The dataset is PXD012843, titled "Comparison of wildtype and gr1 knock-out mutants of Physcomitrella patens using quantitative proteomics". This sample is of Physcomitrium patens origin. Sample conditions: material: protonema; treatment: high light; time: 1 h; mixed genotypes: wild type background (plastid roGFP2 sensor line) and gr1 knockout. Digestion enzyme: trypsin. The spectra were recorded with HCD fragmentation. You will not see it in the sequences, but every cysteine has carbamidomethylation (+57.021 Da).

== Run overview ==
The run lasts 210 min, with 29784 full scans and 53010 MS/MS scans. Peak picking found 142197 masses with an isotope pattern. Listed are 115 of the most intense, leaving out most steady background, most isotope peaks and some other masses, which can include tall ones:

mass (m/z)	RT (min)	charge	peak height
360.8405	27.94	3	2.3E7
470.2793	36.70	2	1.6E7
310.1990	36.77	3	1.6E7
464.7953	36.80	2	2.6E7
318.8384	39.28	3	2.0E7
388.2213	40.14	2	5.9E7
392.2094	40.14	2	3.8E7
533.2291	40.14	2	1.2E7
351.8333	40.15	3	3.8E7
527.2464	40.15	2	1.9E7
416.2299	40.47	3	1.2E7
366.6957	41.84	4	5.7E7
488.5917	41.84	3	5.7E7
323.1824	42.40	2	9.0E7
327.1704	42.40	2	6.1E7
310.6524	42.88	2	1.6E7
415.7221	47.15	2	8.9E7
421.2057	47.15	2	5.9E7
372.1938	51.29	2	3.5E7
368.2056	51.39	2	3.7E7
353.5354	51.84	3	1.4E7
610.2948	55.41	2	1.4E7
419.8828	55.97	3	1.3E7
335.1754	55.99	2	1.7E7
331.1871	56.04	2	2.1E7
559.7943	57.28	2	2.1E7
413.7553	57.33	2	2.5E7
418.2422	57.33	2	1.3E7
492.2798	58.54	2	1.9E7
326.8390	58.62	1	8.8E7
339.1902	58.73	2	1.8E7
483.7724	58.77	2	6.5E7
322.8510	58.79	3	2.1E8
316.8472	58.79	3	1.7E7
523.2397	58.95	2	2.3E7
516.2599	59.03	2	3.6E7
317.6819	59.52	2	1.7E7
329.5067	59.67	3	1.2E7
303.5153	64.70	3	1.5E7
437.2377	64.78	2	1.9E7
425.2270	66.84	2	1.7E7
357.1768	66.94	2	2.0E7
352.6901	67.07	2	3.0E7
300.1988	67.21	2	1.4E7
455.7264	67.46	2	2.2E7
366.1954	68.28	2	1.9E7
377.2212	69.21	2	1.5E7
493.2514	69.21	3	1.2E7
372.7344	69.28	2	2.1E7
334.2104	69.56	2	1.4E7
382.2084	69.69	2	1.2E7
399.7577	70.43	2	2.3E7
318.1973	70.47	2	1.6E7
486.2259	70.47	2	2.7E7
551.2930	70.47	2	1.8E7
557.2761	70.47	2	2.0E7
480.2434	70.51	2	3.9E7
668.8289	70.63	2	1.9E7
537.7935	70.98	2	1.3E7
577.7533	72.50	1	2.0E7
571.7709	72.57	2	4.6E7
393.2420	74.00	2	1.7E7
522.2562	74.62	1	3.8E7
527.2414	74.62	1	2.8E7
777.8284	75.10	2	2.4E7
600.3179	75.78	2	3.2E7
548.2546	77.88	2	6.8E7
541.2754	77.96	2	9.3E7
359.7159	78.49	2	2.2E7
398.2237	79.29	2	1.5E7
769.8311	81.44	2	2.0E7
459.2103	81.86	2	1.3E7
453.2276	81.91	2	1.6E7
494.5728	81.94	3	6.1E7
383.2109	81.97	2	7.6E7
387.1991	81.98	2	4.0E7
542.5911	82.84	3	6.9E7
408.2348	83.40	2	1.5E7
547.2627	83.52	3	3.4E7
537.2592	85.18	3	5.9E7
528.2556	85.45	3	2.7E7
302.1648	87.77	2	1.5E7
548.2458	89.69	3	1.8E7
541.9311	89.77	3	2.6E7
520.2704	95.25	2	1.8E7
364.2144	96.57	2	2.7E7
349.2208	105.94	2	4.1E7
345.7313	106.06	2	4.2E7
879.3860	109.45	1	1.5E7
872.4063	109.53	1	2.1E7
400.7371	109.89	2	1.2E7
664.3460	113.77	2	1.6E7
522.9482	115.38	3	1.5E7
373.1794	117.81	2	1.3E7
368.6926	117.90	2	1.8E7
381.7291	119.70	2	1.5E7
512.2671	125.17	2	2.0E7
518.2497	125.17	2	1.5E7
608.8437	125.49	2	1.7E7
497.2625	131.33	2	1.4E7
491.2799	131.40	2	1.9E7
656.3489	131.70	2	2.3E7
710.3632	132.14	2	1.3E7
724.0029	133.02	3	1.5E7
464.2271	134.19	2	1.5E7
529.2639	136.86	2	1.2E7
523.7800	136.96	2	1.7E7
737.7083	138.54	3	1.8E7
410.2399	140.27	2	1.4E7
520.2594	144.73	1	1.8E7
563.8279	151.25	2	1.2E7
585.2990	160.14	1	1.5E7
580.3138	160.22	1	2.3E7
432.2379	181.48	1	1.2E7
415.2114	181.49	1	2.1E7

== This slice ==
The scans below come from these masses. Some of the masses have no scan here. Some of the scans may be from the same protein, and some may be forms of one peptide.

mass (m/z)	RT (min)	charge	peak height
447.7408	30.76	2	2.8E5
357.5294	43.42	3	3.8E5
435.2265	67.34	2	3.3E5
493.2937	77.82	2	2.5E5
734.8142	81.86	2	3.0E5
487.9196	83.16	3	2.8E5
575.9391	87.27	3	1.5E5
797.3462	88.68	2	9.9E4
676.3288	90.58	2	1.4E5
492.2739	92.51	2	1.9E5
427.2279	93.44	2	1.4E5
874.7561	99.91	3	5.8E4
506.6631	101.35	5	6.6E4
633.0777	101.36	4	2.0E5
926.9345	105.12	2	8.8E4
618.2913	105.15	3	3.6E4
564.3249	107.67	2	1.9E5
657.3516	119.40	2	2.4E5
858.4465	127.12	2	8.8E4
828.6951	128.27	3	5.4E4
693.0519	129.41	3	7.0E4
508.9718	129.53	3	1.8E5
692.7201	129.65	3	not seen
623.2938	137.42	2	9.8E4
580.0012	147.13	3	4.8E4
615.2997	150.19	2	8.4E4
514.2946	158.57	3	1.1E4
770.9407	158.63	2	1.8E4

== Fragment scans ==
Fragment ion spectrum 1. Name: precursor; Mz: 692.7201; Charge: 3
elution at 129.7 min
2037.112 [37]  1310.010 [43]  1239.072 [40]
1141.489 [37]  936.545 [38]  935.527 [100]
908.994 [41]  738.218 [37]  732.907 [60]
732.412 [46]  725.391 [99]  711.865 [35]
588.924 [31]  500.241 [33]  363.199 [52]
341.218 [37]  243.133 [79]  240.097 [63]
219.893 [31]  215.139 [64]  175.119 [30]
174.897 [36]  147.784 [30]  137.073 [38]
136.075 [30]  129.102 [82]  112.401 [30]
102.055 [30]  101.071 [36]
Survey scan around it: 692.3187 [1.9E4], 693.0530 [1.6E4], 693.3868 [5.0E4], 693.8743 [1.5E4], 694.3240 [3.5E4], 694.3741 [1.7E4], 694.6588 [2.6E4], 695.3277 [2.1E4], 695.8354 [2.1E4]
Annotated peaks: 175.119: y1, 725.391: y6, 363.199: y6²⁺, 935.527: y8, 732.412: y13²⁺, 243.133: b2, 908.994: y16-NH3²⁺, 215.139: a2, 101.071: Imm-Q, 102.055: Imm-E, 732.907: y13²⁺ 13C
Peptide: IEQELGTEIKPIPPQIDR (very likely, 90%)

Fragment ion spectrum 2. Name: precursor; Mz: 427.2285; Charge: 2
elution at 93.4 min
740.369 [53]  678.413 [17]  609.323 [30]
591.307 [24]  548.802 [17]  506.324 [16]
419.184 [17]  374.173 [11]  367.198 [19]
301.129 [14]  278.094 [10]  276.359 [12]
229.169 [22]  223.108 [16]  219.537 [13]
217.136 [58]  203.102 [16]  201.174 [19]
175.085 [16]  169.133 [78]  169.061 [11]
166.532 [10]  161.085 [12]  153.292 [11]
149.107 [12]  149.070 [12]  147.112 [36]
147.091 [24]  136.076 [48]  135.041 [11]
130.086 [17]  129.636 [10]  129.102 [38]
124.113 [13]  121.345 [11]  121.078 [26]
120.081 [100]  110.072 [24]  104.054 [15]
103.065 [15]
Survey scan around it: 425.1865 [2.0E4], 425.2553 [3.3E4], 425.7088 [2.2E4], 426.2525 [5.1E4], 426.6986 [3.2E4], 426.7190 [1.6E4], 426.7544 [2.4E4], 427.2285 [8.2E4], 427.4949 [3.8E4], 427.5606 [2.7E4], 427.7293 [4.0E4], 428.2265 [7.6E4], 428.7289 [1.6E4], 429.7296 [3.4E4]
Annotated peaks: 147.112: y1, 367.198: y3, 609.323: y5, 740.369: y6, 374.173: b3, 129.102: y1-H2O, 130.086: y1-NH3, 591.307: y5-H2O, 217.136: a2, 104.054: Imm-M, 136.076: Imm-Y
Peptide: LMELGYK (very likely, 95%)

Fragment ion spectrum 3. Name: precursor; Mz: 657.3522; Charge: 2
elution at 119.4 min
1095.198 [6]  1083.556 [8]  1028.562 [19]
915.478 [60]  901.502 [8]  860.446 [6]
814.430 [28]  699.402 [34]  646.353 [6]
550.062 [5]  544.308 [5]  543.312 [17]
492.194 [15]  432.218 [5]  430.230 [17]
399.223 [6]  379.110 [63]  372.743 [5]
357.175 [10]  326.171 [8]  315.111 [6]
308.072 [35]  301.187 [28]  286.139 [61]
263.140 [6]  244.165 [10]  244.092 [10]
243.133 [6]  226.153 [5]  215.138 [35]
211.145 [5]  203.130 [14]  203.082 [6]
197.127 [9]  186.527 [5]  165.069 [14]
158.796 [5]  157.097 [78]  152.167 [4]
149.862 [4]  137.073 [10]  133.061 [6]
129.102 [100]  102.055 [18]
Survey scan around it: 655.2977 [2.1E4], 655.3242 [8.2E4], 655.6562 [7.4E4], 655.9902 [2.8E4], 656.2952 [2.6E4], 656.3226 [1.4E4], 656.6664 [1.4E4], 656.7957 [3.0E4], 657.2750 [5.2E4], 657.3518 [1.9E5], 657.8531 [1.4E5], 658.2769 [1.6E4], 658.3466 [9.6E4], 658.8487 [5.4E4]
Annotated peaks: 244.165: y2, 301.187: y3, 430.230: y4, 543.312: y5, 699.402: y7, 814.430: y8, 915.478: y9, 1028.562: y10, 157.097: b2, 286.139: b3, 399.223: b4, 226.153: y2-H2O, 129.102: a2, 197.127: IT-H2O internal, 215.138: IT internal, 243.133: EI internal, 102.055: Imm-E
Peptide: GVEITDGVIEGPK (near certain, 99%)

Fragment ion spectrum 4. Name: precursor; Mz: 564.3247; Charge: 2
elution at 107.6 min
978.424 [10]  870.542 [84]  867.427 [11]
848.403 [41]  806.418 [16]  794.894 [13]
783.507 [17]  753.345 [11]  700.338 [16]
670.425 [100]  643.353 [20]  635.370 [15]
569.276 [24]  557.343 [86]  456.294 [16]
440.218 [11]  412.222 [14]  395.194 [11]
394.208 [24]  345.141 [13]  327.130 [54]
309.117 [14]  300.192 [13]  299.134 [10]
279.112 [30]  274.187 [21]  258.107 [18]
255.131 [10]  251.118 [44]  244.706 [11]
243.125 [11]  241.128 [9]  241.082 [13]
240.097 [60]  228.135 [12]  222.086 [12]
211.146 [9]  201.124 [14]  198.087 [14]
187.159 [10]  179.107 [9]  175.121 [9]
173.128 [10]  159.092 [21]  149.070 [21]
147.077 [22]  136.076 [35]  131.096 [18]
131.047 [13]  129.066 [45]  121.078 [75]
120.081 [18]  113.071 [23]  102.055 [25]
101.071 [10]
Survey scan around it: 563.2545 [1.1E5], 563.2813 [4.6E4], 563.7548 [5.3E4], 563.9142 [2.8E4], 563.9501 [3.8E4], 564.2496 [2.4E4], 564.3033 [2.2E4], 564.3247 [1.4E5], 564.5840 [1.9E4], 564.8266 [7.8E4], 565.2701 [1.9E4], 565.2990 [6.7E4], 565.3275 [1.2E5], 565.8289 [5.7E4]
Annotated peaks: 300.192: y3, 456.294: y4, 557.343: y5, 670.425: y6, 783.507: y7, 870.542: y8, 258.107: b2, 345.141: b3, 240.097: b2-H2O, 241.082: b2-NH3, 327.130: b3-H2O, 440.218: b4-H2O, 102.055: a1, 101.071: Imm-Q
Peptide: EQSLITRPLA (near certain, 99%)

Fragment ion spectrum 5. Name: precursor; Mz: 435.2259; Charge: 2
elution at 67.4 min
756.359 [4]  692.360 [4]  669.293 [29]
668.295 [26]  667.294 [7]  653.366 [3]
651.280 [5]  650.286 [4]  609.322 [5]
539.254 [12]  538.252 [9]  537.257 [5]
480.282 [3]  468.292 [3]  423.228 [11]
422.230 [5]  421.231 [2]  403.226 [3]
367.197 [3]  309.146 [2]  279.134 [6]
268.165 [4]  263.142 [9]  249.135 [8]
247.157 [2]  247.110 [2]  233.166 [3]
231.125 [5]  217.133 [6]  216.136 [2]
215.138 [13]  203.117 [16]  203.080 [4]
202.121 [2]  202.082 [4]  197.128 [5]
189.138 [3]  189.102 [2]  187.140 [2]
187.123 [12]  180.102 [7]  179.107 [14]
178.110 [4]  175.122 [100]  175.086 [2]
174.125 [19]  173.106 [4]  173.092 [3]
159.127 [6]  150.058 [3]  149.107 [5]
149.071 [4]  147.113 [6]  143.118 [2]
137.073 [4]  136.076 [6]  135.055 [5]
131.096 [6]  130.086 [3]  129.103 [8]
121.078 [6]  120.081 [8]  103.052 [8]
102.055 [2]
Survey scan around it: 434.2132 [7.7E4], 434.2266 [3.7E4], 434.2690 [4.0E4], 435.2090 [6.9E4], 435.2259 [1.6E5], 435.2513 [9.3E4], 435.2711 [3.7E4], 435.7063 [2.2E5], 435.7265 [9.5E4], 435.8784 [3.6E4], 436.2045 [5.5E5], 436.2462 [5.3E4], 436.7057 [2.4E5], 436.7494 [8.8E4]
Compared with scan 2, the neutral mass is about 15.99 Da heavier. The peaks in common include that scan's y1, y3 and y5. Shifted by that mass: scan 2's y6 to 756.359.
Annotated peaks: 147.113: y1, 367.197: y3, 480.282: y4, 609.322: y5, 756.359: y6, 129.103: y1-H2O, 130.086: y1-NH3, 692.360: y6-CH4SO, 197.128: b2-CH4SO, 403.226: prec-CH4SO²⁺, 102.055: Imm-E, 136.076: Imm-Y
Peptide: LM(+15.99)ELGYK (very likely, 90%)

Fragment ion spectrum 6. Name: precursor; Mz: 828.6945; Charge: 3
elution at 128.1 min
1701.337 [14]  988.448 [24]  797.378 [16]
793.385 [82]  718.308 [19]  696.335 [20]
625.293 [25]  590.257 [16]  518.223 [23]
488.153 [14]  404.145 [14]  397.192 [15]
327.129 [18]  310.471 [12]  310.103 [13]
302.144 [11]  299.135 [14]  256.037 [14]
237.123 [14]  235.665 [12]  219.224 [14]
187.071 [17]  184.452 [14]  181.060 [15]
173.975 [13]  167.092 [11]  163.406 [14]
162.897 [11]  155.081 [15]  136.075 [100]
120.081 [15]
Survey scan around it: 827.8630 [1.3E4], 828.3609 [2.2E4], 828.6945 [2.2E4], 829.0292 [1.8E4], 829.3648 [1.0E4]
Annotated peaks: 625.293: y6, 696.335: y7, 793.385: y8, 397.192: y8²⁺, 988.448: y19²⁺, 187.071: b2, 155.081: PG internal, 299.135: SNP internal, 518.223: PGFTD internal, 120.081: Imm-F, 136.075: Imm-Y
Peptide: GEYSAPGFTDAEYTSNPAGGSYNK with an M+1 precursor (toss-up, 60%)

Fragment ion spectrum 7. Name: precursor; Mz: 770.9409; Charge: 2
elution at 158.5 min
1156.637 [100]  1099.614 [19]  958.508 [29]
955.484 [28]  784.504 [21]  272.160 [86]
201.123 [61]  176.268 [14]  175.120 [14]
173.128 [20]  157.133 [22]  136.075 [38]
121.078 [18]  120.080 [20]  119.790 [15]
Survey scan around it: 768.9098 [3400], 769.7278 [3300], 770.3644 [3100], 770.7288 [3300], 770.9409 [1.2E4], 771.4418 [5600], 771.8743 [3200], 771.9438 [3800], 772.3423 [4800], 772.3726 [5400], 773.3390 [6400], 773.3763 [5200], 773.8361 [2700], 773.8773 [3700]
Annotated peaks: 175.120: y1, 784.504: y8, 1099.614: y11, 1156.637: y12, 201.123: b2, 272.160: b3, 173.128: a2
Peptide: SLAIGEADVALVVGAR (very likely, 90%)

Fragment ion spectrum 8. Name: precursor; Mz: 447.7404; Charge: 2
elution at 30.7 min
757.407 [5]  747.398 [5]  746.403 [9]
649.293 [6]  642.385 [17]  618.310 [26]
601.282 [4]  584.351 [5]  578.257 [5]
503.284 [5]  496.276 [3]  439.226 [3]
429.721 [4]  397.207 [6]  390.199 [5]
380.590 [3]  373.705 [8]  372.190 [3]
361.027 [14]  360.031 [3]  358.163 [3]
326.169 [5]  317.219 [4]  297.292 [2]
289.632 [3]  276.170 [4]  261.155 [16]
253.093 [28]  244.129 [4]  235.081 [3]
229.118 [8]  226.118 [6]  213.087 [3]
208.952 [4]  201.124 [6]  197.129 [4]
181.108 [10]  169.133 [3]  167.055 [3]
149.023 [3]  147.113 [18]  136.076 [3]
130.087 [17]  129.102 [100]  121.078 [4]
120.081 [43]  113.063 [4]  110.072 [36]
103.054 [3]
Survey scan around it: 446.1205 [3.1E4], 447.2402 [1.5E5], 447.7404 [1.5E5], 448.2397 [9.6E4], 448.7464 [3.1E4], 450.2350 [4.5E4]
Annotated peaks: 147.113: y1, 317.219: y3, 642.385: y6, 757.407: y7, 253.093: b2, 578.257: b5, 289.632: b5²⁺, 649.293: b6, 129.102: y1-H2O, 130.087: y1-NH3, 235.081: b2-H2O, 439.226: prec-NH3²⁺, 326.169: PVE internal, 397.207: PVEA internal, 496.276: PVEAV internal, 110.072: Imm-H
Peptide: HDPVEAVK (very likely, 90%)
Probable co-eluting peptide: FKDLENK (2+), giving 261.155: y2, 276.170: b2, 390.199: y3, 503.284: y4, 618.310: y5, 746.403: y6

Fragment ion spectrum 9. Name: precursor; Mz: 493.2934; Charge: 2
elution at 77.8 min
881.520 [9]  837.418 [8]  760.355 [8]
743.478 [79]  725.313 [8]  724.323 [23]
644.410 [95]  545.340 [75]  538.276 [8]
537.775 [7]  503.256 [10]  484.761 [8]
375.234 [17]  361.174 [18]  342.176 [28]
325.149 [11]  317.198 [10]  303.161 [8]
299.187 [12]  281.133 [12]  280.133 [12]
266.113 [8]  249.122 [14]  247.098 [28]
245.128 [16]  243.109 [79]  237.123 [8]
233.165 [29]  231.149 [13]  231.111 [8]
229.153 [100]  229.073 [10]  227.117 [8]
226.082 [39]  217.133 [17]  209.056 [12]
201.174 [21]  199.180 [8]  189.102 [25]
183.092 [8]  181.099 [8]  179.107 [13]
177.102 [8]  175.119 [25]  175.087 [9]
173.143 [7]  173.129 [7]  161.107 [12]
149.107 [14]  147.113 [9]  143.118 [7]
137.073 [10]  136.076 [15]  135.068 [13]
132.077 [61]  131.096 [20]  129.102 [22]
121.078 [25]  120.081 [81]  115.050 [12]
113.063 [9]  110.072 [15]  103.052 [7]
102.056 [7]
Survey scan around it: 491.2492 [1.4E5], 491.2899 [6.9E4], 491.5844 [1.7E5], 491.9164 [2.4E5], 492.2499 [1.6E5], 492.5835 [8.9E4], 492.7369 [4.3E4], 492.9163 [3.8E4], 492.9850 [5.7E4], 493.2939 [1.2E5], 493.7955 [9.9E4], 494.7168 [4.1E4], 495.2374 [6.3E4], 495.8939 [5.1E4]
Annotated peaks: 175.119: y1, 375.234: y3, 545.340: y5, 644.410: y6, 743.478: y7, 243.109: b2, 342.176: b3, 226.082: b2-NH3, 325.149: b3-NH3
Peptide: NQVVGIVTR (near certain, 99%)

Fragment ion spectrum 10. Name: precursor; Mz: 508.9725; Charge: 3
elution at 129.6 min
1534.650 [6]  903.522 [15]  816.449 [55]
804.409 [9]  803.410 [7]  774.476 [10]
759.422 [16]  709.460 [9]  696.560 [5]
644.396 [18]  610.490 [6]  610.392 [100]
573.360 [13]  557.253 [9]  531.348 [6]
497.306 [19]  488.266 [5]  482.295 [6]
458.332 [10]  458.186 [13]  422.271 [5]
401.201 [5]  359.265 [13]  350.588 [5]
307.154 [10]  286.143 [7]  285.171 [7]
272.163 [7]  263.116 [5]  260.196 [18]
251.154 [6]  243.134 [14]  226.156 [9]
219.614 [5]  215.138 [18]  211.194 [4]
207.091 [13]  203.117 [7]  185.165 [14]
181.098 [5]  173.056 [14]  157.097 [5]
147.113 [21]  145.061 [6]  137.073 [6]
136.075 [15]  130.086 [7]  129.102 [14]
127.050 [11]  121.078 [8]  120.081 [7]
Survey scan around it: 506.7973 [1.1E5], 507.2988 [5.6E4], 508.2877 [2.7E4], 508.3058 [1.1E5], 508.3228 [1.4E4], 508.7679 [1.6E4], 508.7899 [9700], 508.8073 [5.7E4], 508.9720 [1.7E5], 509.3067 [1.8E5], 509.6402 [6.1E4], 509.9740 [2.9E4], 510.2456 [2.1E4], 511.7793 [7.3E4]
Annotated peaks: 147.113: y1, 260.196: y2, 359.265: y3, 458.332: y4, 573.360: y5, 644.396: y6, 759.422: y7, 816.449: y8, 226.156: b2, 497.306: b5, 610.392: b6, 709.460: b7, 129.102: y1-H2O, 130.086: y1-NH3, 422.271: b4-H2O, 145.061: GD-CO internal, 157.097: VG internal, 173.056: GD internal, 215.138: TL internal, 272.163: TLG internal, 482.295: PTLGL internal
Peptide: KPTLGLVGDADVVIK (near certain, 99%)

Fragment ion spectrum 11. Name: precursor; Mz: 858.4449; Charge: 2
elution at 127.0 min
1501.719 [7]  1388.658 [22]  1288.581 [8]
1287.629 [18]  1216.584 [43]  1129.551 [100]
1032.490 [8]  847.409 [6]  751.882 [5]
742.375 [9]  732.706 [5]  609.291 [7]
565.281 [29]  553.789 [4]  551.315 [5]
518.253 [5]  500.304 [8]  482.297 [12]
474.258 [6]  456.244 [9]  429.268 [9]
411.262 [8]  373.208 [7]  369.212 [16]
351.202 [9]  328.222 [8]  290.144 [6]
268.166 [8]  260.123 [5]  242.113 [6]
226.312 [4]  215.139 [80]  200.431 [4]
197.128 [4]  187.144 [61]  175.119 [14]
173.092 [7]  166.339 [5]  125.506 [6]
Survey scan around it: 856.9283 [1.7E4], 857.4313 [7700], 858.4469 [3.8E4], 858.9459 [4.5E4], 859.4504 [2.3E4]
Annotated peaks: 175.119: y1, 290.144: y2, 518.253: y4, 847.409: y7, 1032.490: y9, 1129.551: y10, 565.281: y10²⁺, 1216.584: y11, 1287.629: y12, 1388.658: y13, 215.139: b2, 328.222: b3, 429.268: b4, 500.304: b5, 742.375: y6-H2O, 197.128: b2-H2O, 411.262: b4-H2O, 482.297: b5-H2O, 187.144: a2, 173.092: TA internal, 242.113: SPG internal, 260.123: TAS internal, 373.208: ITAS internal
Peptide: TIITASPGQSLEEVDR (near certain, 99%)

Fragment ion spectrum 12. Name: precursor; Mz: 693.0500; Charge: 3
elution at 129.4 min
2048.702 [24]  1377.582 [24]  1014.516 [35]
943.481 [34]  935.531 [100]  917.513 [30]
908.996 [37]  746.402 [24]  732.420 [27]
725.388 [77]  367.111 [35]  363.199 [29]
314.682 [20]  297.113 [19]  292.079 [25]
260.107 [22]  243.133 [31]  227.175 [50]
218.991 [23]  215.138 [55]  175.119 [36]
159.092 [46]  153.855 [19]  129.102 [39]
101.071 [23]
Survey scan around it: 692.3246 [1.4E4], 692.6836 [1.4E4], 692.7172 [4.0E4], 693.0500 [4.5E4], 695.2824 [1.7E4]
Annotated peaks: 175.119: y1, 725.388: y6, 363.199: y6²⁺, 935.531: y8, 732.420: y13²⁺, 917.513: y16²⁺, 243.133: b2, 908.996: y16-NH3²⁺, 215.138: a2, 101.071: Imm-Q
Peptide: IEQELGTEIKPIPPQIDR with an M+1 precursor (very likely, 90%)

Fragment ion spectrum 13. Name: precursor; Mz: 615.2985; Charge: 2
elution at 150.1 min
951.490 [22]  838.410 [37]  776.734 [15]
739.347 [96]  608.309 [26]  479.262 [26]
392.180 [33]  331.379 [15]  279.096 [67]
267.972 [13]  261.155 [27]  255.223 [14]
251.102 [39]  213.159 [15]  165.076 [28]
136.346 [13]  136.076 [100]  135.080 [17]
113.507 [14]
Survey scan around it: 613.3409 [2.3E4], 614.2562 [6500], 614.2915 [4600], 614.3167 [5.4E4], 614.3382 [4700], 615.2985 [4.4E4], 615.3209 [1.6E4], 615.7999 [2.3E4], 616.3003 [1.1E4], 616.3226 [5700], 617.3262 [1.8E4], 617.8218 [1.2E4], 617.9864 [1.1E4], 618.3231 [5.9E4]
Annotated peaks: 261.155: y3, 479.262: y5, 608.309: y6, 739.347: y7, 838.410: y8, 951.490: y9, 279.096: b2, 392.180: b3, 251.102: a2, 213.159: LV internal, 136.076: Imm-Y
Peptide: YDLVMEAFGGK (near certain, 99%)

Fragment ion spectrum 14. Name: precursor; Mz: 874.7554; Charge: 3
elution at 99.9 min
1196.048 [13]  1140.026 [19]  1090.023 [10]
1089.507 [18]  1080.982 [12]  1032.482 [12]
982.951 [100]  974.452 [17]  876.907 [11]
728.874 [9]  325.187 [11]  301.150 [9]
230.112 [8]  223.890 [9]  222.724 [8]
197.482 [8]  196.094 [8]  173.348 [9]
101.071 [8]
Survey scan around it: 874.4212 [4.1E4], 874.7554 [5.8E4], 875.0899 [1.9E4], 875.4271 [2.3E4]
Annotated peaks: 876.907: y15²⁺, 982.951: y17²⁺, 1032.482: y18²⁺, 1089.507: y19²⁺, 1140.026: y20²⁺, 1080.982: y19-NH3²⁺, 325.187: b3-H2O, 230.112: TQ internal, 101.071: Imm-Q
Peptide: LTQTNVPDEDRYGNATVVENTER with an M+1 precursor (toss-up, 60%)

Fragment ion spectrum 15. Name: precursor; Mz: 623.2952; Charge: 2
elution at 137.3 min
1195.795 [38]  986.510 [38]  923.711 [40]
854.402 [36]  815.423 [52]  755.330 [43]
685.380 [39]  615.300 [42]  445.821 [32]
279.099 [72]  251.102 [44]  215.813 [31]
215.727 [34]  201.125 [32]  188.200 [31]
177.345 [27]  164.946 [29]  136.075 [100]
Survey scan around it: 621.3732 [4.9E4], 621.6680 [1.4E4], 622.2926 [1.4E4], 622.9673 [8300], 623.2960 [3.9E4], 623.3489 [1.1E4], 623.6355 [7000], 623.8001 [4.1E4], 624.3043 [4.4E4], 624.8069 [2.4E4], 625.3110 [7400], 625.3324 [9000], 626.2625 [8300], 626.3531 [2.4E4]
Against scan 13, the neutral mass is about 15.99 Da heavier. The peaks in common include that scan's b2. Moved by the same mass: that scan's y7 to 755.330, y8 to 854.402.
Annotated peaks: 755.330: y7, 854.402: y8, 279.099: b2, 251.102: a2, 136.075: Imm-Y
Peptide: YDLVM(+15.99)EAFGGK (very likely, 90%)

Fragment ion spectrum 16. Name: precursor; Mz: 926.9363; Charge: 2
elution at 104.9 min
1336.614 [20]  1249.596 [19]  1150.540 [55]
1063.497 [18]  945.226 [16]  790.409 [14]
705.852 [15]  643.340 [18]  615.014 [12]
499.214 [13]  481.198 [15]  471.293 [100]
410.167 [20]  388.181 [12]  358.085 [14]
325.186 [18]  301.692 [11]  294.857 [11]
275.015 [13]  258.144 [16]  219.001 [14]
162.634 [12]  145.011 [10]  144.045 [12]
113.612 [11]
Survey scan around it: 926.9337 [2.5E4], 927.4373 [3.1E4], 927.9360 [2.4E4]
Annotated peaks: 471.293: y4, 643.340: y6, 790.409: y7, 1063.497: y10, 1150.540: y11, 1249.596: y12, 1336.614: y13, 258.144: y2-NH3, 499.214: b6-H2O, 325.186: PVQ internal
Peptide: EASGTASVSDSAFGDPVQK (very likely, 90%)

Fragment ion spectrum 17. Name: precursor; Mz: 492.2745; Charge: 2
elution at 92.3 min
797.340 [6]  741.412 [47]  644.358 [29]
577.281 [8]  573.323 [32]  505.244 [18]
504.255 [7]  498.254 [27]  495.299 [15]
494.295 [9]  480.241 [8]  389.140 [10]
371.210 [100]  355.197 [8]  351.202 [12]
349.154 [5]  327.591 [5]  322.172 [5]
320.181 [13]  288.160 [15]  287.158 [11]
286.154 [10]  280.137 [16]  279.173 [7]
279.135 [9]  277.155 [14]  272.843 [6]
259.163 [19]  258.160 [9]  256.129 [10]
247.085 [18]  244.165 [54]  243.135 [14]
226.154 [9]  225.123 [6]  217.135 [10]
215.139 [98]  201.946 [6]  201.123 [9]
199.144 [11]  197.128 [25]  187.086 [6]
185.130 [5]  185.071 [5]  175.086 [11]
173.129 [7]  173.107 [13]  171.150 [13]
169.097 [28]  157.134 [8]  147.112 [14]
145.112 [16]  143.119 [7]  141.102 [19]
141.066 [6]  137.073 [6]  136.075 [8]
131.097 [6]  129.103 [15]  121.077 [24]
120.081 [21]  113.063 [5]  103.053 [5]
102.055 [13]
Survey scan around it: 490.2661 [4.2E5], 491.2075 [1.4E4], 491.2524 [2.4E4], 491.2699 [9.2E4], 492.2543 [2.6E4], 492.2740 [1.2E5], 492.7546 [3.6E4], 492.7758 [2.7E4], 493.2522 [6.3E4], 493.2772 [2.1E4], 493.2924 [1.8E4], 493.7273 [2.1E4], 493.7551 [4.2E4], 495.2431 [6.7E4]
Annotated peaks: 147.112: y1, 244.165: y2, 573.323: y5, 644.358: y6, 741.412: y7, 371.210: y7²⁺, 243.135: b2, 498.254: b5, 129.103: y1-H2O, 226.154: y2-H2O, 355.197: y3-H2O, 225.123: b2-H2O, 322.172: b3-H2O, 480.241: b5-H2O, 102.055: a1, 215.139: a2, 141.102: PA-CO internal, 169.097: PA internal, 173.129: SL-CO internal, 201.123: SL internal, 256.129: PAS internal
Peptide: ELPASLEPK (near certain, 99%)

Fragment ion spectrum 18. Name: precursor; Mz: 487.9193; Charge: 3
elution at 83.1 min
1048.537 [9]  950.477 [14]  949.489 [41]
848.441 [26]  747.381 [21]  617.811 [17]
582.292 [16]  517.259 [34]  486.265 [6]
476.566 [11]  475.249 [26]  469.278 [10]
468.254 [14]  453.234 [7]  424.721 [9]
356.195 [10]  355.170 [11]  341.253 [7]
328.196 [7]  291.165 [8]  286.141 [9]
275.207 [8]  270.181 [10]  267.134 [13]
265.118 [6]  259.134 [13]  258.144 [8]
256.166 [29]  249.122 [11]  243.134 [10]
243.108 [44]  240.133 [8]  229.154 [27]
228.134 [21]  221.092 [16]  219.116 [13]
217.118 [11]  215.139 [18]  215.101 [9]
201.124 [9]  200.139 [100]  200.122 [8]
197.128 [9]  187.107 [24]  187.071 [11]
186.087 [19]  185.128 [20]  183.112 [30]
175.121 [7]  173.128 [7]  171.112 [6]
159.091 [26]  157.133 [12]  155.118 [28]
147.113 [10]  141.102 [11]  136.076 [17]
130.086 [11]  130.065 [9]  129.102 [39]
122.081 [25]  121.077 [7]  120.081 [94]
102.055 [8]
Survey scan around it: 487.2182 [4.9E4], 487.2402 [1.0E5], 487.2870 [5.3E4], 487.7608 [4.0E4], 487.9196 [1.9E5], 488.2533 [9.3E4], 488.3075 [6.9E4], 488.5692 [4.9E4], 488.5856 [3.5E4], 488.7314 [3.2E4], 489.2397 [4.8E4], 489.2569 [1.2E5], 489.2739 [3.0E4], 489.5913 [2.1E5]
Annotated peaks: 147.113: y1, 275.207: y2, 747.381: y6, 848.441: y7, 424.721: y7²⁺, 949.489: y8, 475.249: y8²⁺, 582.292: y10²⁺, 617.811: y11²⁺, 228.134: b2, 129.102: y1-H2O, 130.086: y1-NH3, 200.139: a2, 286.141: ADV internal, 102.055: Imm-E
Peptide: NLADVTTDDELKK (near certain, 99%)

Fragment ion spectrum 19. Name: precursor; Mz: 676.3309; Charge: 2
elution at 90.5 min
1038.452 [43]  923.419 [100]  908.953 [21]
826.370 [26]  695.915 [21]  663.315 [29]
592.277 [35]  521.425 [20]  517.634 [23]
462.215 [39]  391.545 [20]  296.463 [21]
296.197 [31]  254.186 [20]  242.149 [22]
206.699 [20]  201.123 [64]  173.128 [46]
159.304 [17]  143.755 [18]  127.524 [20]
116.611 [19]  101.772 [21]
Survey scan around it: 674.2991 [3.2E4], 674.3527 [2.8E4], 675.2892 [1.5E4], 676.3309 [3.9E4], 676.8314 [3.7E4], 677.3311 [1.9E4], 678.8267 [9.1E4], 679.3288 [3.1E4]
Annotated peaks: 826.370: y8, 923.419: y9, 462.215: y9²⁺, 1038.452: y10, 201.123: b2, 296.197: b3-H2O, 173.128: a2
Peptide: VTIDPYAGSESGR (near certain, 99%)

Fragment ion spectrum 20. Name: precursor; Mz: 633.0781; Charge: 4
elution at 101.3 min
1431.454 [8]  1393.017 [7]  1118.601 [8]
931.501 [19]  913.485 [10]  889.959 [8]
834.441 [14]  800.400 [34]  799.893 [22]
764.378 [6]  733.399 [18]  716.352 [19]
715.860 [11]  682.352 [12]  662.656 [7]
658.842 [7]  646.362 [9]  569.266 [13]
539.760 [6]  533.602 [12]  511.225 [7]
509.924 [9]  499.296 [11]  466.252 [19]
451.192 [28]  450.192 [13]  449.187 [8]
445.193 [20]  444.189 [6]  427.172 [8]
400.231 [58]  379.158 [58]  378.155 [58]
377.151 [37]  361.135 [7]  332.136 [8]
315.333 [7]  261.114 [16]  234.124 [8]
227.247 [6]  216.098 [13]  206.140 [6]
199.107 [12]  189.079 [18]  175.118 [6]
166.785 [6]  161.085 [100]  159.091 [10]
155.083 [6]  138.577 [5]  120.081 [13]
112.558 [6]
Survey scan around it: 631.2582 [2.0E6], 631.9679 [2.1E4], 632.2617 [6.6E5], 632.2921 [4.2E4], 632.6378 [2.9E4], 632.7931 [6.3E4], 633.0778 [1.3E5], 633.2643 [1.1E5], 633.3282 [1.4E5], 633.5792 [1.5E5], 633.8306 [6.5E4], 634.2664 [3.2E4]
Annotated peaks: 175.118: y1, 400.231: y4, 499.296: y5, 646.362: y6, 733.399: y7, 834.441: y8, 931.501: y9, 466.252: y9²⁺, 569.266: b5, 682.352: b6, 715.860: b13²⁺, 764.378: b14²⁺, 509.924: b14³⁺, 799.893: b15²⁺, 533.602: b15³⁺, 913.485: y9-H2O, 889.959: b17-H2O²⁺, 120.081: Imm-F, 800.400: b15²⁺ 13C
Peptide: RPAEDIVGPHKDDPAPTSFVPGAR (very likely, 90%)

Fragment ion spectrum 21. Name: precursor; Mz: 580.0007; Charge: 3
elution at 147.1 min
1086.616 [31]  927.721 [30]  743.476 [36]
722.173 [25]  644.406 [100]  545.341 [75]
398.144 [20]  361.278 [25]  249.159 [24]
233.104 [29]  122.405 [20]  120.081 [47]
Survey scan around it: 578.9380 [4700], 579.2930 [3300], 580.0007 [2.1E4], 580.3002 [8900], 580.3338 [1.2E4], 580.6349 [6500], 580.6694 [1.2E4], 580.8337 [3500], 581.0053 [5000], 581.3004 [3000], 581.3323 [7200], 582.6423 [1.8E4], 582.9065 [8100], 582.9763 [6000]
Compared with scan 9, the neutral mass is about 752.41 Da heavier. Recurring here: that scan's y5, y6 and y7.
Annotated peaks: 545.341: y5, 644.406: y6, 743.476: y7
Peptide: IPIVNESNQVVGIVTR (toss-up, 60%)

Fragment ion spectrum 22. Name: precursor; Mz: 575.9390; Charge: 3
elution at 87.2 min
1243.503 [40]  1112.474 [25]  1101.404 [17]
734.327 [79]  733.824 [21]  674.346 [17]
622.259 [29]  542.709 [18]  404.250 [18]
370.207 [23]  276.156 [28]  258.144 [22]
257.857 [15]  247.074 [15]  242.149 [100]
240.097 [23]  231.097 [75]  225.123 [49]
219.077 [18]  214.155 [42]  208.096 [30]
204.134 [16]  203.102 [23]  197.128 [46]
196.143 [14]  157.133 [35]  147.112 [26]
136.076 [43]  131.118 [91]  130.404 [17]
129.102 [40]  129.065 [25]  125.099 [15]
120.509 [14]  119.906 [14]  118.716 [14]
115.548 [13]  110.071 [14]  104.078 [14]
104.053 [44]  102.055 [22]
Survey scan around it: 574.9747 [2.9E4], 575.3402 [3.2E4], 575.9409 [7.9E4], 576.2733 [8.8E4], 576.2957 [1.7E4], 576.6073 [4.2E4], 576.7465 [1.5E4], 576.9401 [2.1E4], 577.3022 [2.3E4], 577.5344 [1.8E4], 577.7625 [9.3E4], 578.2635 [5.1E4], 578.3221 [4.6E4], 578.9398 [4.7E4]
Annotated peaks: 147.112: y1, 276.156: y2, 404.250: y3, 1112.474: y9, 1243.503: y10, 622.259: y10²⁺, 242.149: b2, 370.207: b3, 129.102: y1-H2O, 258.144: y2-H2O, 733.824: y12-H2O²⁺, 225.123: b2-NH3, 214.155: a2, 247.074: MD internal, 102.055: Imm-E, 104.053: Imm-M, 136.076: Imm-Y
Peptide: LQQIMDDADEYKEK (near certain, 99%)

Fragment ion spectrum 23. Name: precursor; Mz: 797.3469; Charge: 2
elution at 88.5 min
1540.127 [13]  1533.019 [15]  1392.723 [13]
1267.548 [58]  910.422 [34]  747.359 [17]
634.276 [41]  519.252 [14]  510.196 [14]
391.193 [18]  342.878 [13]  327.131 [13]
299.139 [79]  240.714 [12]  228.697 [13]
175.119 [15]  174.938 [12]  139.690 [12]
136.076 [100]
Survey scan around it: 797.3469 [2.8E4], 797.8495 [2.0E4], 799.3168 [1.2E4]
Annotated peaks: 175.119: y1, 391.193: y3, 519.252: y4, 634.276: y5, 747.359: y6, 910.422: y7, 1267.548: y11, 327.131: b2, 299.139: a2, 136.076: Imm-Y
Peptide: YYGGNEYIDQSER (near certain, 99%)

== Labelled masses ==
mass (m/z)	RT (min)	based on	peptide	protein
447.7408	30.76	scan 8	HDPVEAVK	a variant or close relative of ornithine carbamoyltransferase (A0A7I4EKS7)
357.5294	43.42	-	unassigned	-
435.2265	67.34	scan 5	LM(+15.99)ELGYK	Serine hydroxymethyltransferase (A0A2K1JKC8)
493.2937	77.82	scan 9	NQVVGIVTR	ornithine carbamoyltransferase (A0A7I4EKS7)
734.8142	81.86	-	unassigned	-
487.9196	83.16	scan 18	NLADVTTDDELKK	a variant or close relative of Polyadenylate-binding protein (A9SVZ7)
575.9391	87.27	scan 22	LQQIMDDADEYKEK	Clathrin light chain (A0A2K1KB66)
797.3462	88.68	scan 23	YYGGNEYIDQSER	Serine hydroxymethyltransferase (A0A2K1JKC8)
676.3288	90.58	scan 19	VTIDPYAGSESGR	2-hydroxyacyl-CoA lyase (A9TV75)
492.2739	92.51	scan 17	ELPASLEPK	Clathrin light chain (A0A2K1KB66)
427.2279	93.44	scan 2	LMELGYK	Serine hydroxymethyltransferase (A0A2K1JKC8)
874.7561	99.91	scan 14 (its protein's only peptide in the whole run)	LTQTNVPDEDRYGNATVVENTER with an M+1 precursor (uncertain)	Activator of Hsp90 ATPase AHSA1-like N-terminal domain-containing protein (A9SH81), if the peptide is right (rests on one peptide)
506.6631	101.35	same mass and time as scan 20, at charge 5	RPAEDIVGPHKDDPAPTSFVPGAR	2-hydroxyacyl-CoA lyase (A9TV75)
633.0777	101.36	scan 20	RPAEDIVGPHKDDPAPTSFVPGAR	2-hydroxyacyl-CoA lyase (A9TV75)
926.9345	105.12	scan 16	EASGTASVSDSAFGDPVQK	Uncharacterized protein (A0A2K1JC80)
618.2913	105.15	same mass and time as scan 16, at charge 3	EASGTASVSDSAFGDPVQK	Uncharacterized protein (A0A2K1JC80)
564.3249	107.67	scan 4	EQSLITRPLA	Uncharacterized protein (A0A2K1JC80)
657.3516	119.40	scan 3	GVEITDGVIEGPK	a variant or close relative of ornithine carbamoyltransferase (A0A7I4EKS7)
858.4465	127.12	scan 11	TIITASPGQSLEEVDR	ornithine carbamoyltransferase (A0A7I4EKS7)
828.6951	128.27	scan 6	GEYSAPGFTDAEYTSNPAGGSYNK with an M+1 precursor (uncertain)	Clathrin light chain (A0A2K1KB66), if the peptide is right
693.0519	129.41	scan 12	IEQELGTEIKPIPPQIDR with an M+1 precursor	RNA helicase (A0A2K1JV19)
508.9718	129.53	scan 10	KPTLGLVGDADVVIK	2-hydroxyacyl-CoA lyase (A9TV75)
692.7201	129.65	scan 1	IEQELGTEIKPIPPQIDR	RNA helicase (A0A2K1JV19)
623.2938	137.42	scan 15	YDLVM(+15.99)EAFGGK	2-hydroxyacyl-CoA lyase (A9TV75)
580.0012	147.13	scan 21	IPIVNESNQVVGIVTR (uncertain)	ornithine carbamoyltransferase (A0A7I4EKS7), if the peptide is right
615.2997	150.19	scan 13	YDLVMEAFGGK	2-hydroxyacyl-CoA lyase (A9TV75)
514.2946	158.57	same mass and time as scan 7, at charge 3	SLAIGEADVALVVGAR	2-hydroxyacyl-CoA lyase (A9TV75)
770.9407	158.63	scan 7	SLAIGEADVALVVGAR	2-hydroxyacyl-CoA lyase (A9TV75)

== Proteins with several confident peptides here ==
- Scans 2, 5 and 23: 2 peptides of Serine hydroxymethyltransferase (LOC112290357, A0A2K1JKC8). These scans cover residues 143-155 and 394-400 of its 541 residues.
- Scans 3, 8, 9 and 11: 4 peptides of ornithine carbamoyltransferase (A0A7I4EKS7) or of its close relatives. Scan 21 may belong here too.
- Scans 4 and 16: 2 peptides of Uncharacterized protein (LOC112292928, A0A2K1JC80). These scans cover residues 66-75 and 153-171 of its 197 residues.
- Scans 7, 10, 13, 15, 19 and 20: 5 peptides of 2-hydroxyacyl-CoA lyase (LOC112279961, A9TV75). These scans cover residues 276-291, 324-338, 499-533 and 561-573 of its 578 residues.
- Scans 17 and 22: 2 peptides of Clathrin light chain (LOC112284605, A0A2K1KB66). These scans cover residues 180-193 and 242-250 of its 359 residues. Scan 6 may belong here too.